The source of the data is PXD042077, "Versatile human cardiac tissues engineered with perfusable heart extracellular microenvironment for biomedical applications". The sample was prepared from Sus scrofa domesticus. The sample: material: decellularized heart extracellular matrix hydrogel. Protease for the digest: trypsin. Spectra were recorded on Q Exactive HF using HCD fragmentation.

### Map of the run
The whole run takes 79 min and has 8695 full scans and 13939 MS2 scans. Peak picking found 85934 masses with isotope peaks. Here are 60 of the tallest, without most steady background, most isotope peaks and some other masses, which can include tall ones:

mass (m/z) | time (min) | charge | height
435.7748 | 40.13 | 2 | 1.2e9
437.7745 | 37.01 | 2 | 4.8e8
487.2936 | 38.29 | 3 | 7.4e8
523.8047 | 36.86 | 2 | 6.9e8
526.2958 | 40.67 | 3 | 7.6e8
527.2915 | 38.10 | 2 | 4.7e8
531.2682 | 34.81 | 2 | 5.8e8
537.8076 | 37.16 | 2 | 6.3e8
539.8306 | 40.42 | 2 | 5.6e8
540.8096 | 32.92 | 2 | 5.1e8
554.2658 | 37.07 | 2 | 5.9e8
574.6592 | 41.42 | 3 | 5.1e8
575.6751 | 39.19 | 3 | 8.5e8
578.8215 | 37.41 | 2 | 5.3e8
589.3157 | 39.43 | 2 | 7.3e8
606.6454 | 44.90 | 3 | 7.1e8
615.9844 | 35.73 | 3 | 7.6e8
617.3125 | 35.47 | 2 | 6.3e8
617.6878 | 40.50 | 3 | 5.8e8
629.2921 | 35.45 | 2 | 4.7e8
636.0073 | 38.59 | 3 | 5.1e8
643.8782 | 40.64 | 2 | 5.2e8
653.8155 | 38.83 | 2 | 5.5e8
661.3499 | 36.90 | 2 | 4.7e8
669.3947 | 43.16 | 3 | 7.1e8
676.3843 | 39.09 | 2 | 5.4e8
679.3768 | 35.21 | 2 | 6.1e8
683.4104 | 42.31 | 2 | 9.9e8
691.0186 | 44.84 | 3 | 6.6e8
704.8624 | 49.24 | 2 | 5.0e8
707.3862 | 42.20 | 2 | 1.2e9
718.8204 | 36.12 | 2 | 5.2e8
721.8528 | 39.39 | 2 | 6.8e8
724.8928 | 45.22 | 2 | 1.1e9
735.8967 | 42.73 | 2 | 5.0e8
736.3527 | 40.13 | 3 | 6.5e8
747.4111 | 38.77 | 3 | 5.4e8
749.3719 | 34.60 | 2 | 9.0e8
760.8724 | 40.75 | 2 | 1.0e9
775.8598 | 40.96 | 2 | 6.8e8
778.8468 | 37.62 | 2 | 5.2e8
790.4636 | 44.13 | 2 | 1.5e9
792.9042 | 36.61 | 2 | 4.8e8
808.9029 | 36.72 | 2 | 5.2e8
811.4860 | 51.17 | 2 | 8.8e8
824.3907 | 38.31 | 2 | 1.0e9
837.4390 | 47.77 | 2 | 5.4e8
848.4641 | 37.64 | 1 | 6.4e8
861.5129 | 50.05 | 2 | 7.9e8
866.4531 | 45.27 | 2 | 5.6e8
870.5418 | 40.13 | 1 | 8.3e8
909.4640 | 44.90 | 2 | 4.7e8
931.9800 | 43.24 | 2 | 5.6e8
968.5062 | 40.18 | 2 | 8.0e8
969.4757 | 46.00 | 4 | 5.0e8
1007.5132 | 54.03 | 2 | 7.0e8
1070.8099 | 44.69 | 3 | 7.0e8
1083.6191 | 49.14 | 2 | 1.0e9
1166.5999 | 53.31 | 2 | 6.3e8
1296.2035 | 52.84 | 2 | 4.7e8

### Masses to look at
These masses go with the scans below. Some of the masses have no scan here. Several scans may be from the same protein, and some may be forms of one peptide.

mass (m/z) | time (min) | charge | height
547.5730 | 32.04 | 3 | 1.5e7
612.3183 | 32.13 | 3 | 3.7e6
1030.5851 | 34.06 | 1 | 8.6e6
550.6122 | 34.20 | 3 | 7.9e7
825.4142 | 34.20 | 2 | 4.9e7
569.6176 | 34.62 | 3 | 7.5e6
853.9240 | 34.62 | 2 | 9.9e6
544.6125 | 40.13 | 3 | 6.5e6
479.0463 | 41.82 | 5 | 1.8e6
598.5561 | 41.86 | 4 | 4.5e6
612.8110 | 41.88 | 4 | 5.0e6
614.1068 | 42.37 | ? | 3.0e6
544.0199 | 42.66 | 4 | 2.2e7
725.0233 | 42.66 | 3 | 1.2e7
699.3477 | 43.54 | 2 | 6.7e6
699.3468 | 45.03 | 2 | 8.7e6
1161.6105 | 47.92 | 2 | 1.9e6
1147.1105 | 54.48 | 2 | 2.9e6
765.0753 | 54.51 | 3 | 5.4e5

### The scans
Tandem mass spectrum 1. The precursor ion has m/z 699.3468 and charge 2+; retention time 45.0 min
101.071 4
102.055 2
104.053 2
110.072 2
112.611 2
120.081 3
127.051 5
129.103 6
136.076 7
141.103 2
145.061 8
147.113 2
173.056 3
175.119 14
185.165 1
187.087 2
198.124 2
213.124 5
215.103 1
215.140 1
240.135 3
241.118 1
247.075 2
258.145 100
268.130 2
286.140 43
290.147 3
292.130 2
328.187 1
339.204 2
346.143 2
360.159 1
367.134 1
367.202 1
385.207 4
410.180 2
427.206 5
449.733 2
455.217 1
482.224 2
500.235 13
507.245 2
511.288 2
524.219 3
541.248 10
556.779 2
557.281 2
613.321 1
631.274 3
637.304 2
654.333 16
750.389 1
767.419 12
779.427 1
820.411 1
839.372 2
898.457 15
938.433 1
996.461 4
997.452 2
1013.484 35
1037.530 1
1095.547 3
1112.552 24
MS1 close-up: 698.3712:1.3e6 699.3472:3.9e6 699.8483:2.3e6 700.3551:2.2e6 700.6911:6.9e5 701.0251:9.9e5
Peptide matches:
1) (cam)-DLVDMLLNHDR [85%]
2) none of these [15%]
From: Alpha-1,4 glucan phosphorylase (A0A4X1V5I1)
Fragment annotation: 104.053 is immonium M; 110.072 is immonium H; 145.061 is a1; 173.056 is b1; 175.119 is y1; 215.103 is VD internal; 247.075 is DM internal; 258.145 is a2; 268.130 is b2-H2O; 286.140 is b2; 290.147 is y2; 328.187 is LVD internal; 346.143 is VDM internal; 360.159 is DML internal; 367.134 is NHD internal; 367.202 is b3-H2O; 385.207 is b3; 410.180 is y3-NH3; 427.206 is y3; 449.733 is y7²⁺; 482.224 is b4-H2O; 500.235 is b4; 507.245 is y8²⁺; 524.219 is y4-NH3; 541.248 is y4; 556.779 is y9²⁺; 557.281 is y9²⁺ iso1; 613.321 is y10²⁺; 631.274 is b5; 637.304 is y5-NH3; 654.333 is y5; 750.389 is y6-NH3; 767.419 is y6; 898.457 is y7; 996.461 is y8-NH3; 1013.484 is y8; 1112.552 is y9

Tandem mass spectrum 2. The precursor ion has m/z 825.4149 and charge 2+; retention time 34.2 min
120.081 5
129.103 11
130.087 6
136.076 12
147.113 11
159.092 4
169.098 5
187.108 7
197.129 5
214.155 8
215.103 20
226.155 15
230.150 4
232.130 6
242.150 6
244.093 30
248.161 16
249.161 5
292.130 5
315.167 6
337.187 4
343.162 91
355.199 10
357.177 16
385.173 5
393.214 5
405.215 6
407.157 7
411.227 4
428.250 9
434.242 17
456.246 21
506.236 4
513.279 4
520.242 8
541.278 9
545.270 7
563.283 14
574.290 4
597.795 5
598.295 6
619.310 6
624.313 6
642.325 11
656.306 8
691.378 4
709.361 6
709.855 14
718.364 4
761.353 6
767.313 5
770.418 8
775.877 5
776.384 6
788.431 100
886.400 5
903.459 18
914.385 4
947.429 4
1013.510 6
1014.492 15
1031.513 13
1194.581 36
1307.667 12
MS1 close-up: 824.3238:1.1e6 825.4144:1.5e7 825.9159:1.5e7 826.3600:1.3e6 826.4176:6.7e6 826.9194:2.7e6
Peptide matches:
1) VDQLYQDPKEWTK [99%]
From: Alpha-1,4 glucan phosphorylase (A0A4X1V5I1)
Fragment annotation: 129.103 is y1-H2O; 130.087 is y1-NH3; 136.076 is immonium Y; 147.113 is y1; 159.092 is immonium W; 187.108 is a2; 214.155 is QL-CO internal; 215.103 is b2; 226.155 is PK internal; 230.150 is y2-H2O; 242.150 is QL internal; 244.093 is DQ internal; 248.161 is y2; 292.130 is YQ internal; 315.167 is a3; 337.187 is PKE-H2O internal; 343.162 is b3; 355.199 is PKE internal; 357.177 is DQL internal; 405.215 is QLY internal; 407.157 is YQD internal; 428.250 is a4; 434.242 is y3; 456.246 is b4; 520.242 is DQLY internal; 541.278 is PKEW internal; 545.270 is y4-H2O; 563.283 is y4; 597.795 is y9²⁺; 598.295 is y9²⁺ iso1; 619.310 is b5; 642.325 is PKEWT internal; 691.378 is y5; 709.361 is y11-H2O²⁺; 709.855 is y11-NH3²⁺; 718.364 is y11²⁺; 770.418 is y6-H2O; 775.877 is y12²⁺; 776.384 is y12²⁺ iso1; 788.431 is y6; 903.459 is y7; 1013.510 is y8-H2O; 1014.492 is y8-NH3; 1031.513 is y8; 1194.581 is y9; 1307.667 is y10

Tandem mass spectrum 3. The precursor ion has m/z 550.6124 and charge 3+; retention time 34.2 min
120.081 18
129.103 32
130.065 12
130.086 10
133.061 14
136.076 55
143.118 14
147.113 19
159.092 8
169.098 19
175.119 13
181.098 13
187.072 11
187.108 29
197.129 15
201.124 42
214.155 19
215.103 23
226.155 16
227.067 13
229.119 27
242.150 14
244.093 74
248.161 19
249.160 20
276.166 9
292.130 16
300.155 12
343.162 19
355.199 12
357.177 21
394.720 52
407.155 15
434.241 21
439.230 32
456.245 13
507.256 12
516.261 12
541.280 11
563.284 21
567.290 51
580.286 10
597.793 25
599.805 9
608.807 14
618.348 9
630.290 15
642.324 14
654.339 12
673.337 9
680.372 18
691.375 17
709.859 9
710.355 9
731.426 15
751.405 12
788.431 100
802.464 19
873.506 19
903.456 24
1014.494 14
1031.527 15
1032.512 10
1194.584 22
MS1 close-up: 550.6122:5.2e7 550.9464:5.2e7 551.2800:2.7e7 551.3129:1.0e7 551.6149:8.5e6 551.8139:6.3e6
Same neutral mass as scan 2, at another charge and at about the same time. Recurring here: that scan's y3, y4, y5, y6, y7, y8, y9 and y9²⁺.
Peptide matches:
1) VDQLYQDPKEWTK [99%]
From: Alpha-1,4 glucan phosphorylase (A0A4X1V5I1)
Fragment annotation: 129.103 is y1-H2O; 130.086 is y1-NH3; 136.076 is immonium Y; 147.113 is y1; 159.092 is immonium W; 187.108 is a2; 214.155 is QL-CO internal; 215.103 is b2; 226.155 is PK internal; 242.150 is QL internal; 244.093 is DQ internal; 248.161 is y2; 292.130 is YQ internal; 343.162 is b3; 355.199 is PKE internal; 357.177 is DQL internal; 394.720 is y6²⁺; 407.155 is YQD internal; 434.241 is y3; 456.245 is b4; 507.256 is y8-H2O²⁺; 516.261 is y8²⁺; 541.280 is PKEW internal; 563.284 is y4; 597.793 is y9²⁺; 642.324 is PKEWT internal; 654.339 is y10²⁺; 691.375 is y5; 709.859 is y11-NH3²⁺; 710.355 is y11-NH3²⁺ iso1; 788.431 is y6; 903.456 is y7; 1014.494 is y8-NH3; 1031.527 is y8; 1194.584 is y9

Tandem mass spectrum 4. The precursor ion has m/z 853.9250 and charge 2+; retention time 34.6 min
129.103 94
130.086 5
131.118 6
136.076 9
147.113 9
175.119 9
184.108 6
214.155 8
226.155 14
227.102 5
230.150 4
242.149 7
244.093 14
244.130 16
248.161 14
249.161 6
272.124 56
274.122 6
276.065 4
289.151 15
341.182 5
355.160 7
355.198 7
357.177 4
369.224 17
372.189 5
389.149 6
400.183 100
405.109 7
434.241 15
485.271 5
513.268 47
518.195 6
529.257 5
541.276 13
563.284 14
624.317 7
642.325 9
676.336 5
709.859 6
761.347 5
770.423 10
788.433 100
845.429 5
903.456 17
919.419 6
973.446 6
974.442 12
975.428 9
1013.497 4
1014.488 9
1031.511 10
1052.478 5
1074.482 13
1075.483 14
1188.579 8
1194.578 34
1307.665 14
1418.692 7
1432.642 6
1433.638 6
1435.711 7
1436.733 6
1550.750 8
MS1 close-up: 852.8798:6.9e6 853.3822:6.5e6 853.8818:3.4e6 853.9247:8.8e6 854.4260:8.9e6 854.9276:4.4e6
Against scan 3, this peptide measures about 57.02 Da heavier. The peaks in common include scan 3's y1, y2, y3, y4, y6, y7, y8 and y9. Shifted by that mass: scan 3's b2 to 272.124, b3 to 400.183, b4 to 513.268.
Peptide matches:
1) (cam)-VDQLYQDPKEWTK [90%]
From: Alpha-1,4 glucan phosphorylase (A0A4X1V5I1)
Fragment annotation: 129.103 is a1; 130.086 is y1-NH3; 136.076 is immonium Y; 147.113 is y1; 214.155 is QL-CO internal; 226.155 is PK internal; 230.150 is y2-H2O; 242.149 is QL internal; 244.093 is DQ internal; 244.130 is a2; 248.161 is y2; 272.124 is b2; 341.182 is DPK internal; 355.198 is PKE internal; 357.177 is DQL internal; 372.189 is a3; 400.183 is b3; 434.241 is y3; 485.271 is a4; 513.268 is b4; 541.276 is PKEW internal; 563.284 is y4; 642.325 is PKEWT internal; 676.336 is b5; 709.859 is y11-NH3²⁺; 770.423 is y6-H2O; 788.433 is y6; 903.456 is y7; 919.419 is b7; 1013.497 is y8-H2O; 1014.488 is y8-NH3; 1031.511 is y8; 1194.578 is y9; 1307.665 is y10; 1418.692 is y11-NH3; 1435.711 is y11; 1550.750 is y12

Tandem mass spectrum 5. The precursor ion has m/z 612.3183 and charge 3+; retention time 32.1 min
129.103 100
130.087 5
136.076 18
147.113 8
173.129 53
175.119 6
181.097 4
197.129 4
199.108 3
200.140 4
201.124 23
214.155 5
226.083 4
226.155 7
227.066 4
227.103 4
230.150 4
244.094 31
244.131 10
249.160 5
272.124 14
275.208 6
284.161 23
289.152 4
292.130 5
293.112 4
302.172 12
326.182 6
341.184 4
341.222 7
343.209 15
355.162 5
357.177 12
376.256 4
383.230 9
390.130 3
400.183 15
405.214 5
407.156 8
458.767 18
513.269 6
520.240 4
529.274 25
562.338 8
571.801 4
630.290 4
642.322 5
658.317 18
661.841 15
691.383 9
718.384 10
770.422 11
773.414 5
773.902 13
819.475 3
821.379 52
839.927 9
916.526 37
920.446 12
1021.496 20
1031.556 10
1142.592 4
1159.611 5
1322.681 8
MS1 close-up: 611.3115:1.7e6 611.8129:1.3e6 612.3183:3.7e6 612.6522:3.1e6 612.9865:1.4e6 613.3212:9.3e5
Against scan 4, the neutral mass is about 128.10 Da heavier. The peaks in common include that scan's b2, b3, b4 and y1. Shifted by that mass: that scan's y2 to 376.256 (y3 here), y3 to 562.338 (y4 here), y4 to 691.383 (y5 here), y6 to 916.526 (y7 here), y7 to 1031.556 (y8 here).
Peptide matches:
1) (cam)-VDQLYQDPKEWTKK [85%]
2) none of these [15%]
From: Alpha-1,4 glucan phosphorylase (A0A4X1V5I1)
Fragment annotation: 129.103 is a1; 130.087 is y1-NH3; 136.076 is immonium Y; 147.113 is y1; 226.155 is PK internal; 230.150 is TK internal; 244.094 is DQ internal; 244.131 is a2; 272.124 is b2; 275.208 is y2; 292.130 is YQ internal; 341.184 is DPK internal; 357.177 is DQL internal; 376.256 is y3; 400.183 is b3; 405.214 is QLY internal; 407.156 is YQD internal; 458.767 is y7²⁺; 513.269 is b4; 520.240 is DQLY internal; 562.338 is y4; 571.801 is y9-NH3²⁺; 642.322 is PKEWT internal; 658.317 is b5-H2O; 661.841 is y10²⁺; 691.383 is y5; 718.384 is y11²⁺; 770.422 is PKEWTK internal; 773.414 is y12-H2O²⁺; 773.902 is y12-NH3²⁺; 819.475 is y6; 839.927 is y13²⁺; 916.526 is y7; 1031.556 is y8; 1142.592 is y9-NH3; 1159.611 is y9; 1322.681 is y10

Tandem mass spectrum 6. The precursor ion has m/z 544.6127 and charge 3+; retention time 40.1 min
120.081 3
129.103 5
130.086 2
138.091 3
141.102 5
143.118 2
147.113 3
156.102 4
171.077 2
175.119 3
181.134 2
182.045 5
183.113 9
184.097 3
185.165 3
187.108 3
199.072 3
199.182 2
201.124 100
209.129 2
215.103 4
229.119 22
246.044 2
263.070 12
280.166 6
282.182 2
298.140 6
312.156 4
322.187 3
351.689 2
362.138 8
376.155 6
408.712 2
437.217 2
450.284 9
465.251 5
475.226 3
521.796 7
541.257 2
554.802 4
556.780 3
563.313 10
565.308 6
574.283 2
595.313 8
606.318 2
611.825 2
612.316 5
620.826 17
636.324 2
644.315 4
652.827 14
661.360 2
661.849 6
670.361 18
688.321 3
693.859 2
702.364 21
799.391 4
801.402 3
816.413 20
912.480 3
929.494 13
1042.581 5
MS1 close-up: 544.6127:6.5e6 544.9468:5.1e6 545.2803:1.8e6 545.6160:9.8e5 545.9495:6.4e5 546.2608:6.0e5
Peptide matches:
1) DLVDM(ox)LLNHDRFK [99%]
From: Alpha-1,4 glucan phosphorylase (A0A4X1V5I1)
Fragment annotation: 120.081 is immonium F; 129.103 is y1-H2O; 130.086 is y1-NH3; 147.113 is y1; 187.108 is VD-CO internal; 201.124 is a2; 215.103 is VD internal; 229.119 is b2; 263.070 is DM(ox) internal; 351.689 is y5²⁺; 362.138 is VDM(ox) internal; 376.155 is DM(ox)L internal; 408.712 is y6²⁺; 450.284 is y3; 465.251 is y7²⁺; 475.226 is LVDM(ox) internal; 521.796 is y8²⁺; 563.313 is y9-CH4SO²⁺; 565.308 is y4; 595.313 is y9²⁺; 620.826 is y10-CH4SO²⁺; 644.315 is y10-NH3²⁺; 652.827 is y10²⁺; 702.364 is y5; 799.391 is y6-NH3; 816.413 is b7; 912.480 is y7-NH3; 929.494 is y7; 1042.581 is y8

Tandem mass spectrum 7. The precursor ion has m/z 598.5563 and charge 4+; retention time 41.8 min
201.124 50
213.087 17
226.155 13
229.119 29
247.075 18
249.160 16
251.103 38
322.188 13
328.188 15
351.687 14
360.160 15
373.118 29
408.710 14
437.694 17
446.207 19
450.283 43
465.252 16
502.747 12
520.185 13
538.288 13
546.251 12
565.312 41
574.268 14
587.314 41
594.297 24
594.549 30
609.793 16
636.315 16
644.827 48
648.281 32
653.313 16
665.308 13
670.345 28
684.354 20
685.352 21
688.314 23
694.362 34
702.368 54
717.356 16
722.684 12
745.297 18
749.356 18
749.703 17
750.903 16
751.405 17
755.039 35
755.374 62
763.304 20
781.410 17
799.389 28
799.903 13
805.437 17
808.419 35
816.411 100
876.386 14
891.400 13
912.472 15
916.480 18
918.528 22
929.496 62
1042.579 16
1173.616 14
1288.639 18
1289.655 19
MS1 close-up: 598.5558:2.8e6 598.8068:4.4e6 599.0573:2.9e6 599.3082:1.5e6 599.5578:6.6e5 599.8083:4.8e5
Relative to scan 6, the neutral mass is about 759.38 Da heavier. Shared peaks include scan 6's y3, y4, y5, y5²⁺, y6²⁺, y7, y7²⁺ and y8.
Peptide matches:
1) KPDC(cam)FKDLVDMLLNHDRFK [99%]
From: Alpha-1,4 glucan phosphorylase (A0A4X1V5I1)
Fragment annotation: 201.124 is DL-CO internal; 213.087 is PD internal; 226.155 is b2; 229.119 is DL internal; 247.075 is DM internal; 328.188 is DLV internal; 351.687 is y5²⁺; 360.160 is DML internal; 373.118 is PDC(cam) internal; 408.710 is y6²⁺; 437.694 is b7-NH3²⁺; 446.207 is b7²⁺; 450.283 is y3; 465.252 is y7²⁺; 502.747 is b8²⁺; 520.185 is PDC(cam)F internal; 565.312 is y4; 587.314 is y9²⁺; 594.297 is precursor-NH3⁴⁺; 594.549 is precursor-NH3⁴⁺ iso1; 609.793 is b10²⁺; 636.315 is y10-NH3²⁺; 644.827 is y10²⁺; 648.281 is b5; 694.362 is y11²⁺; 702.368 is y5; 722.684 is y17³⁺; 750.903 is y12²⁺; 751.405 is y12²⁺ iso1; 755.039 is y18³⁺; 755.374 is y18³⁺ iso1; 763.304 is PDC(cam)FKD internal; 799.389 is y6-NH3; 799.903 is y13-NH3²⁺; 808.419 is y13²⁺; 816.411 is y6; 891.400 is b7; 912.472 is y7-NH3; 929.496 is y7; 1042.579 is y8; 1173.616 is y9; 1288.639 is y10

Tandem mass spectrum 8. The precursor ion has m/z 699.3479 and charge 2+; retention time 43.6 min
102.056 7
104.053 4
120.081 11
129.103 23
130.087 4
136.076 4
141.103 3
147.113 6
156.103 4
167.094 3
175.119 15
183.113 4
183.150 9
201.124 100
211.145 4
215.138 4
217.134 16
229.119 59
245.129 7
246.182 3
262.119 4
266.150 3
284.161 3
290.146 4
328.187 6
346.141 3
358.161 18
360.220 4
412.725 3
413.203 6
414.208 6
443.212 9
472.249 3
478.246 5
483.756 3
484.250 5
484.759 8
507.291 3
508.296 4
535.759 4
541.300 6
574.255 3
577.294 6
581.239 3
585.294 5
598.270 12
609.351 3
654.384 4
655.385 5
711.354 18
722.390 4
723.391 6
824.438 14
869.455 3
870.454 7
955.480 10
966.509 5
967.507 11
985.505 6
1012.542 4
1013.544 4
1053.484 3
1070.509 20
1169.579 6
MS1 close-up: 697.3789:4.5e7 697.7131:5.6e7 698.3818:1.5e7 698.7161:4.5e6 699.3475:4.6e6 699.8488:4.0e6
Against scan 6, this peptide measures about 234.14 Da lighter. Recurring here: scan 6's b2. Moved by the same mass, divided by the ion's charge: that scan's y9²⁺ to 478.246 (y7²⁺ here), y10²⁺ to 535.759 (y8²⁺ here).
Peptide matches:
1) DLVDMLLNH(cam)DR [75%]
2) none of these [25%]
From: Alpha-1,4 glucan phosphorylase (A0A4X1V5I1), if the peptide is right
Fragment annotation: 104.053 is immonium M; 175.119 is y1; 201.124 is a2; 229.119 is b2; 290.146 is y2; 328.187 is b3; 346.141 is VDM internal; 412.725 is y6²⁺; 443.212 is b4; 478.246 is y7²⁺; 535.759 is y8²⁺; 574.255 is b5; 581.239 is y4-NH3; 585.294 is y9²⁺; 598.270 is y4; 711.354 is y5; 824.438 is y6; 955.480 is y7; 1053.484 is y8-NH3; 1070.509 is y8; 1169.579 is y9

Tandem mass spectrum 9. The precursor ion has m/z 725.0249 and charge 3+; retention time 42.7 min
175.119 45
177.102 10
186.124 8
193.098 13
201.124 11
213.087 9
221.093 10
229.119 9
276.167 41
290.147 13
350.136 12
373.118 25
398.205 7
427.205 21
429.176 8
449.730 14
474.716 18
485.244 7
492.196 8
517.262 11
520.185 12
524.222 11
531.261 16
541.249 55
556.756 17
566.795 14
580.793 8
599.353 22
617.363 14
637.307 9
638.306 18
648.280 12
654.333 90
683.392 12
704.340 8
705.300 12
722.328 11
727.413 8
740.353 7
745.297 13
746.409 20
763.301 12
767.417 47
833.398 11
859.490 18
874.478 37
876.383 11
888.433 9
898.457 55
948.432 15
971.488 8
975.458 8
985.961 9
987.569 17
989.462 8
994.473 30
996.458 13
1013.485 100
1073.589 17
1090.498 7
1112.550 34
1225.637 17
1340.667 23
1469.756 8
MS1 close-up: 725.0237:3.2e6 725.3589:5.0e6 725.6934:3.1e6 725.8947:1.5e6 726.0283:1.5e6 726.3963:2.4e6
Relative to scan 1, the neutral mass is about 775.37 Da heavier. The peaks in common include that scan's y3, y4, y5, y6, y7, y7²⁺, y8 and y9. Shifted by that mass: scan 1's b1 to 948.432 (b7 here).
Peptide matches:
1) (cam)-KPDC(cam)FKDLVDMLLNHDR [90%]
From: Alpha-1,4 glucan phosphorylase (A0A4X1V5I1)
Fragment annotation: 175.119 is y1; 186.124 is b1; 201.124 is DL-CO internal; 213.087 is PD internal; 229.119 is DL internal; 290.147 is y2; 373.118 is PDC(cam) internal; 398.205 is b3; 427.205 is y3; 449.730 is y7²⁺; 474.716 is b7²⁺; 520.185 is PDC(cam)F internal; 524.222 is y4-NH3; 531.261 is b8²⁺; 541.249 is y4; 580.793 is b9²⁺; 637.307 is y5-NH3; 638.306 is b10²⁺; 648.280 is PDC(cam)FK internal; 654.333 is y5; 705.300 is b5; 767.417 is y6; 833.398 is b6; 888.433 is y14²⁺; 898.457 is y7; 948.432 is b7; 985.961 is y16-NH3²⁺; 994.473 is y16²⁺; 996.458 is y8-NH3; 1013.485 is y8; 1112.550 is y9; 1225.637 is y10; 1340.667 is y11

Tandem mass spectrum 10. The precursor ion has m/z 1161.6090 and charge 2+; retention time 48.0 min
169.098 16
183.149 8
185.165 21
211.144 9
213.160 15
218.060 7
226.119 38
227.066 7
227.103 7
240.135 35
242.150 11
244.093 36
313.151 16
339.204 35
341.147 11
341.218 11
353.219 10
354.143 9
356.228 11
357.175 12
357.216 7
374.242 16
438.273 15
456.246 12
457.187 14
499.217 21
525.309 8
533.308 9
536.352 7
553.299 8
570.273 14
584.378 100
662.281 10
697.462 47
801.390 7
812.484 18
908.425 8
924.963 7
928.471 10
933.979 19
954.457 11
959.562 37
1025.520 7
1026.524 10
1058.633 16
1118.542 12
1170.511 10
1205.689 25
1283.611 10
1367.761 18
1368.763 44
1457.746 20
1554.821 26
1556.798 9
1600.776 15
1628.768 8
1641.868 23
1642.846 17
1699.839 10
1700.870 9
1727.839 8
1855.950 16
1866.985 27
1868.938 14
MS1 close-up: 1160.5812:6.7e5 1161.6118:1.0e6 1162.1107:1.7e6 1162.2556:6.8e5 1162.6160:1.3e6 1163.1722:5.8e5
Peptide matches:
1) VLQDPQSGEYFVFDLPLQVK [99%]
From: DUF4585 domain-containing protein (A0A8D1NIL6)
Fragment annotation: 183.149 is LP-CO internal; 185.165 is a2; 211.144 is LP internal; 213.160 is b2; 226.119 is PQ internal; 242.150 is LQ internal; 244.093 is QD internal; 313.151 is PQS internal; 339.204 is PLQ internal; 341.147 is QDP internal; 341.218 is b3; 356.228 is y3-H2O; 357.175 is LQD internal; 357.216 is y3-NH3; 374.242 is y3; 438.273 is PLQV internal; 456.246 is b4; 499.217 is PQSGE internal; 553.299 is b5; 584.378 is y5; 662.281 is PQSGEY internal; 697.462 is y6; 812.484 is y7; 924.963 is y16-H2O²⁺; 933.979 is y16²⁺; 954.457 is b9; 959.562 is y8; 1058.633 is y9; 1205.689 is y10; 1368.763 is y11; 1554.821 is y13; 1641.868 is y14; 1866.985 is y16

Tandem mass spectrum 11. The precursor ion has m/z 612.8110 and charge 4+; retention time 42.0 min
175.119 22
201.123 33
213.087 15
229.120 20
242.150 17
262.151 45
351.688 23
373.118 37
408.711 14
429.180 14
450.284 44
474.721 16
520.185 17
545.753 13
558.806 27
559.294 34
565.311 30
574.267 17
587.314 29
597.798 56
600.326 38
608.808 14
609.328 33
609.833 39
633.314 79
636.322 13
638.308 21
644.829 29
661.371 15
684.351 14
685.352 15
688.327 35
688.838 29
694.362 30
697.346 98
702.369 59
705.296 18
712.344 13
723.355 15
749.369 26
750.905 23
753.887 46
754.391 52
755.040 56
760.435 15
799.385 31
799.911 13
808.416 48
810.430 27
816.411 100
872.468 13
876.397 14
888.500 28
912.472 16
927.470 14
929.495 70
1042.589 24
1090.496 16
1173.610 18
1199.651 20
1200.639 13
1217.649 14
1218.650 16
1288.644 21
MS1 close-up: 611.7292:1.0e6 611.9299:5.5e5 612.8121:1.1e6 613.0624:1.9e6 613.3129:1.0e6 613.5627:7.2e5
Peptide matches:
1) (cam)-KPDC(cam)FKDLVDMLLNHDRFK [45%]
2) K(cam)PDC(cam)FKDLVDMLLNHDRFK [15%]
3) KPD(cam)C(cam)FKDLVDMLLNHDRFK [10%]
4) none of these [30%]
The peaks do not settle the modification site.
From: Alpha-1,4 glucan phosphorylase (A0A4X1V5I1), if the peptide is right
Fragment annotation (first sequence): 201.123 is DL-CO internal; 213.087 is PD internal; 229.120 is DL internal; 351.688 is y5²⁺; 373.118 is PDC(cam) internal; 408.711 is y6²⁺; 450.284 is y3; 474.721 is b7²⁺; 520.185 is PDC(cam)F internal; 565.311 is y4; 587.314 is y9²⁺; 636.322 is y10-NH3²⁺; 638.308 is b10²⁺; 644.829 is y10²⁺; 684.351 is y16³⁺; 685.352 is y5-NH3; 694.362 is y11²⁺; 702.369 is y5; 705.296 is b5; 750.905 is y12²⁺; 755.040 is y18³⁺; 799.385 is y6-NH3; 799.911 is y13-NH3²⁺; 808.416 is y13²⁺; 816.411 is y6; 872.468 is y14²⁺; 912.472 is y7-NH3; 929.495 is y7; 1042.589 is y8; 1173.610 is y9; 1288.644 is y10

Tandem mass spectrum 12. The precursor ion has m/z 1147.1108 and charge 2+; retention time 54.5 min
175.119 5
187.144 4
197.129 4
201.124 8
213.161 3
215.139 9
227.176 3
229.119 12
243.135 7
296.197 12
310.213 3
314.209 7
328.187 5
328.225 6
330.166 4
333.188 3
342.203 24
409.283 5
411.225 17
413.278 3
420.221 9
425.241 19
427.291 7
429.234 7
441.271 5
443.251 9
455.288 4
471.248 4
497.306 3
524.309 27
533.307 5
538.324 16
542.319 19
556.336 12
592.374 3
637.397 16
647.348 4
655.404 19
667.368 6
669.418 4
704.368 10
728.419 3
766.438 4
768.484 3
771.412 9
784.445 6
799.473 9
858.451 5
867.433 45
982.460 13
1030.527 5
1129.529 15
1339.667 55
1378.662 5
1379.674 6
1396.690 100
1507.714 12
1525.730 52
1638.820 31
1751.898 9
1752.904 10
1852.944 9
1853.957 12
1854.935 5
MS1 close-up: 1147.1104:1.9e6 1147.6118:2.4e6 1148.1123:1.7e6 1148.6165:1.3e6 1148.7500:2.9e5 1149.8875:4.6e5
Peptide matches:
1) IDIVTLLEGPIFDYGNISGTR [99%]
From: Ankyrin 3 (A0A8D0NUY2)
Fragment annotation: 175.119 is y1; 187.144 is TL-CO internal; 197.129 is TL-H2O internal; 201.124 is a2; 213.161 is IV internal; 215.139 is TL internal; 227.176 is LL internal; 229.119 is b2; 243.135 is LE internal; 310.213 is TLL-H2O internal; 314.209 is a3; 328.187 is DIV internal; 328.225 is TLL internal; 333.188 is y3; 342.203 is b3; 413.278 is a4; 420.221 is y4; 427.291 is IVTL internal; 429.234 is DIVT internal; 441.271 is b4; 524.309 is b5-H2O; 533.307 is y5; 542.319 is b5; 637.397 is b6-H2O; 647.348 is y6; 655.404 is b6; 704.368 is y7; 768.484 is b7; 867.433 is y8; 982.460 is y9; 1129.529 is y10; 1339.667 is y12; 1396.690 is y13; 1507.714 is y14-H2O; 1525.730 is y14; 1638.820 is y15; 1751.898 is y16; 1752.904 is y16 iso1; 1852.944 is y17; 1853.957 is y17 iso1

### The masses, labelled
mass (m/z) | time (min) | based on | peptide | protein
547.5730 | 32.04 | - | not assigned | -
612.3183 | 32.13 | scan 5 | (cam)-VDQLYQDPKEWTKK | Alpha-1,4 glucan phosphorylase (A0A4X1V5I1)
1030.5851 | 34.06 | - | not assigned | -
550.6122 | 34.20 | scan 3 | VDQLYQDPKEWTK | Alpha-1,4 glucan phosphorylase (A0A4X1V5I1)
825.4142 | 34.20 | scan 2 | VDQLYQDPKEWTK | Alpha-1,4 glucan phosphorylase (A0A4X1V5I1)
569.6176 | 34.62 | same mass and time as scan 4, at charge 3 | (cam)-VDQLYQDPKEWTK | Alpha-1,4 glucan phosphorylase (A0A4X1V5I1)
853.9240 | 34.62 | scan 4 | (cam)-VDQLYQDPKEWTK | Alpha-1,4 glucan phosphorylase (A0A4X1V5I1)
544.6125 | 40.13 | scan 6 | DLVDM(ox)LLNHDRFK | Alpha-1,4 glucan phosphorylase (A0A4X1V5I1)
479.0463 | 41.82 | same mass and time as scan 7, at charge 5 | KPDC(cam)FKDLVDMLLNHDRFK | Alpha-1,4 glucan phosphorylase (A0A4X1V5I1)
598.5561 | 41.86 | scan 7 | KPDC(cam)FKDLVDMLLNHDRFK | Alpha-1,4 glucan phosphorylase (A0A4X1V5I1)
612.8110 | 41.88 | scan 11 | (cam)-KPDC(cam)FKDLVDMLLNHDRFK (only a guess) | Alpha-1,4 glucan phosphorylase (A0A4X1V5I1), if the peptide is right
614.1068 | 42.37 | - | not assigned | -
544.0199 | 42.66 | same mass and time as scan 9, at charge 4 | (cam)-KPDC(cam)FKDLVDMLLNHDR | Alpha-1,4 glucan phosphorylase (A0A4X1V5I1)
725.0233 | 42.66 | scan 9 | (cam)-KPDC(cam)FKDLVDMLLNHDR | Alpha-1,4 glucan phosphorylase (A0A4X1V5I1)
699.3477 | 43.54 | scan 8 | DLVDMLLNH(cam)DR (uncertain) | Alpha-1,4 glucan phosphorylase (A0A4X1V5I1), if the peptide is right
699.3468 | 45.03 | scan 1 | (cam)-DLVDMLLNHDR | Alpha-1,4 glucan phosphorylase (A0A4X1V5I1)
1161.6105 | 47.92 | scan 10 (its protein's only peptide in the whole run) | VLQDPQSGEYFVFDLPLQVK | DUF4585 domain-containing protein (A0A8D1NIL6) (rests on one peptide)
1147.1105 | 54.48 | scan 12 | IDIVTLLEGPIFDYGNISGTR | Ankyrin 3 (A0A8D0NUY2)
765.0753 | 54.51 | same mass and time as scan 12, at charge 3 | IDIVTLLEGPIFDYGNISGTR | Ankyrin 3 (A0A8D0NUY2)

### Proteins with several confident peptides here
- Scans 1, 2, 3, 4, 5, 6, 7 and 9: 6 peptides of Alpha-1,4 glucan phosphorylase (A0A4X1V5I1). These scans cover residues 755-773 and 788-801 of its 843 residues. Scans 8 and 11 may belong here too.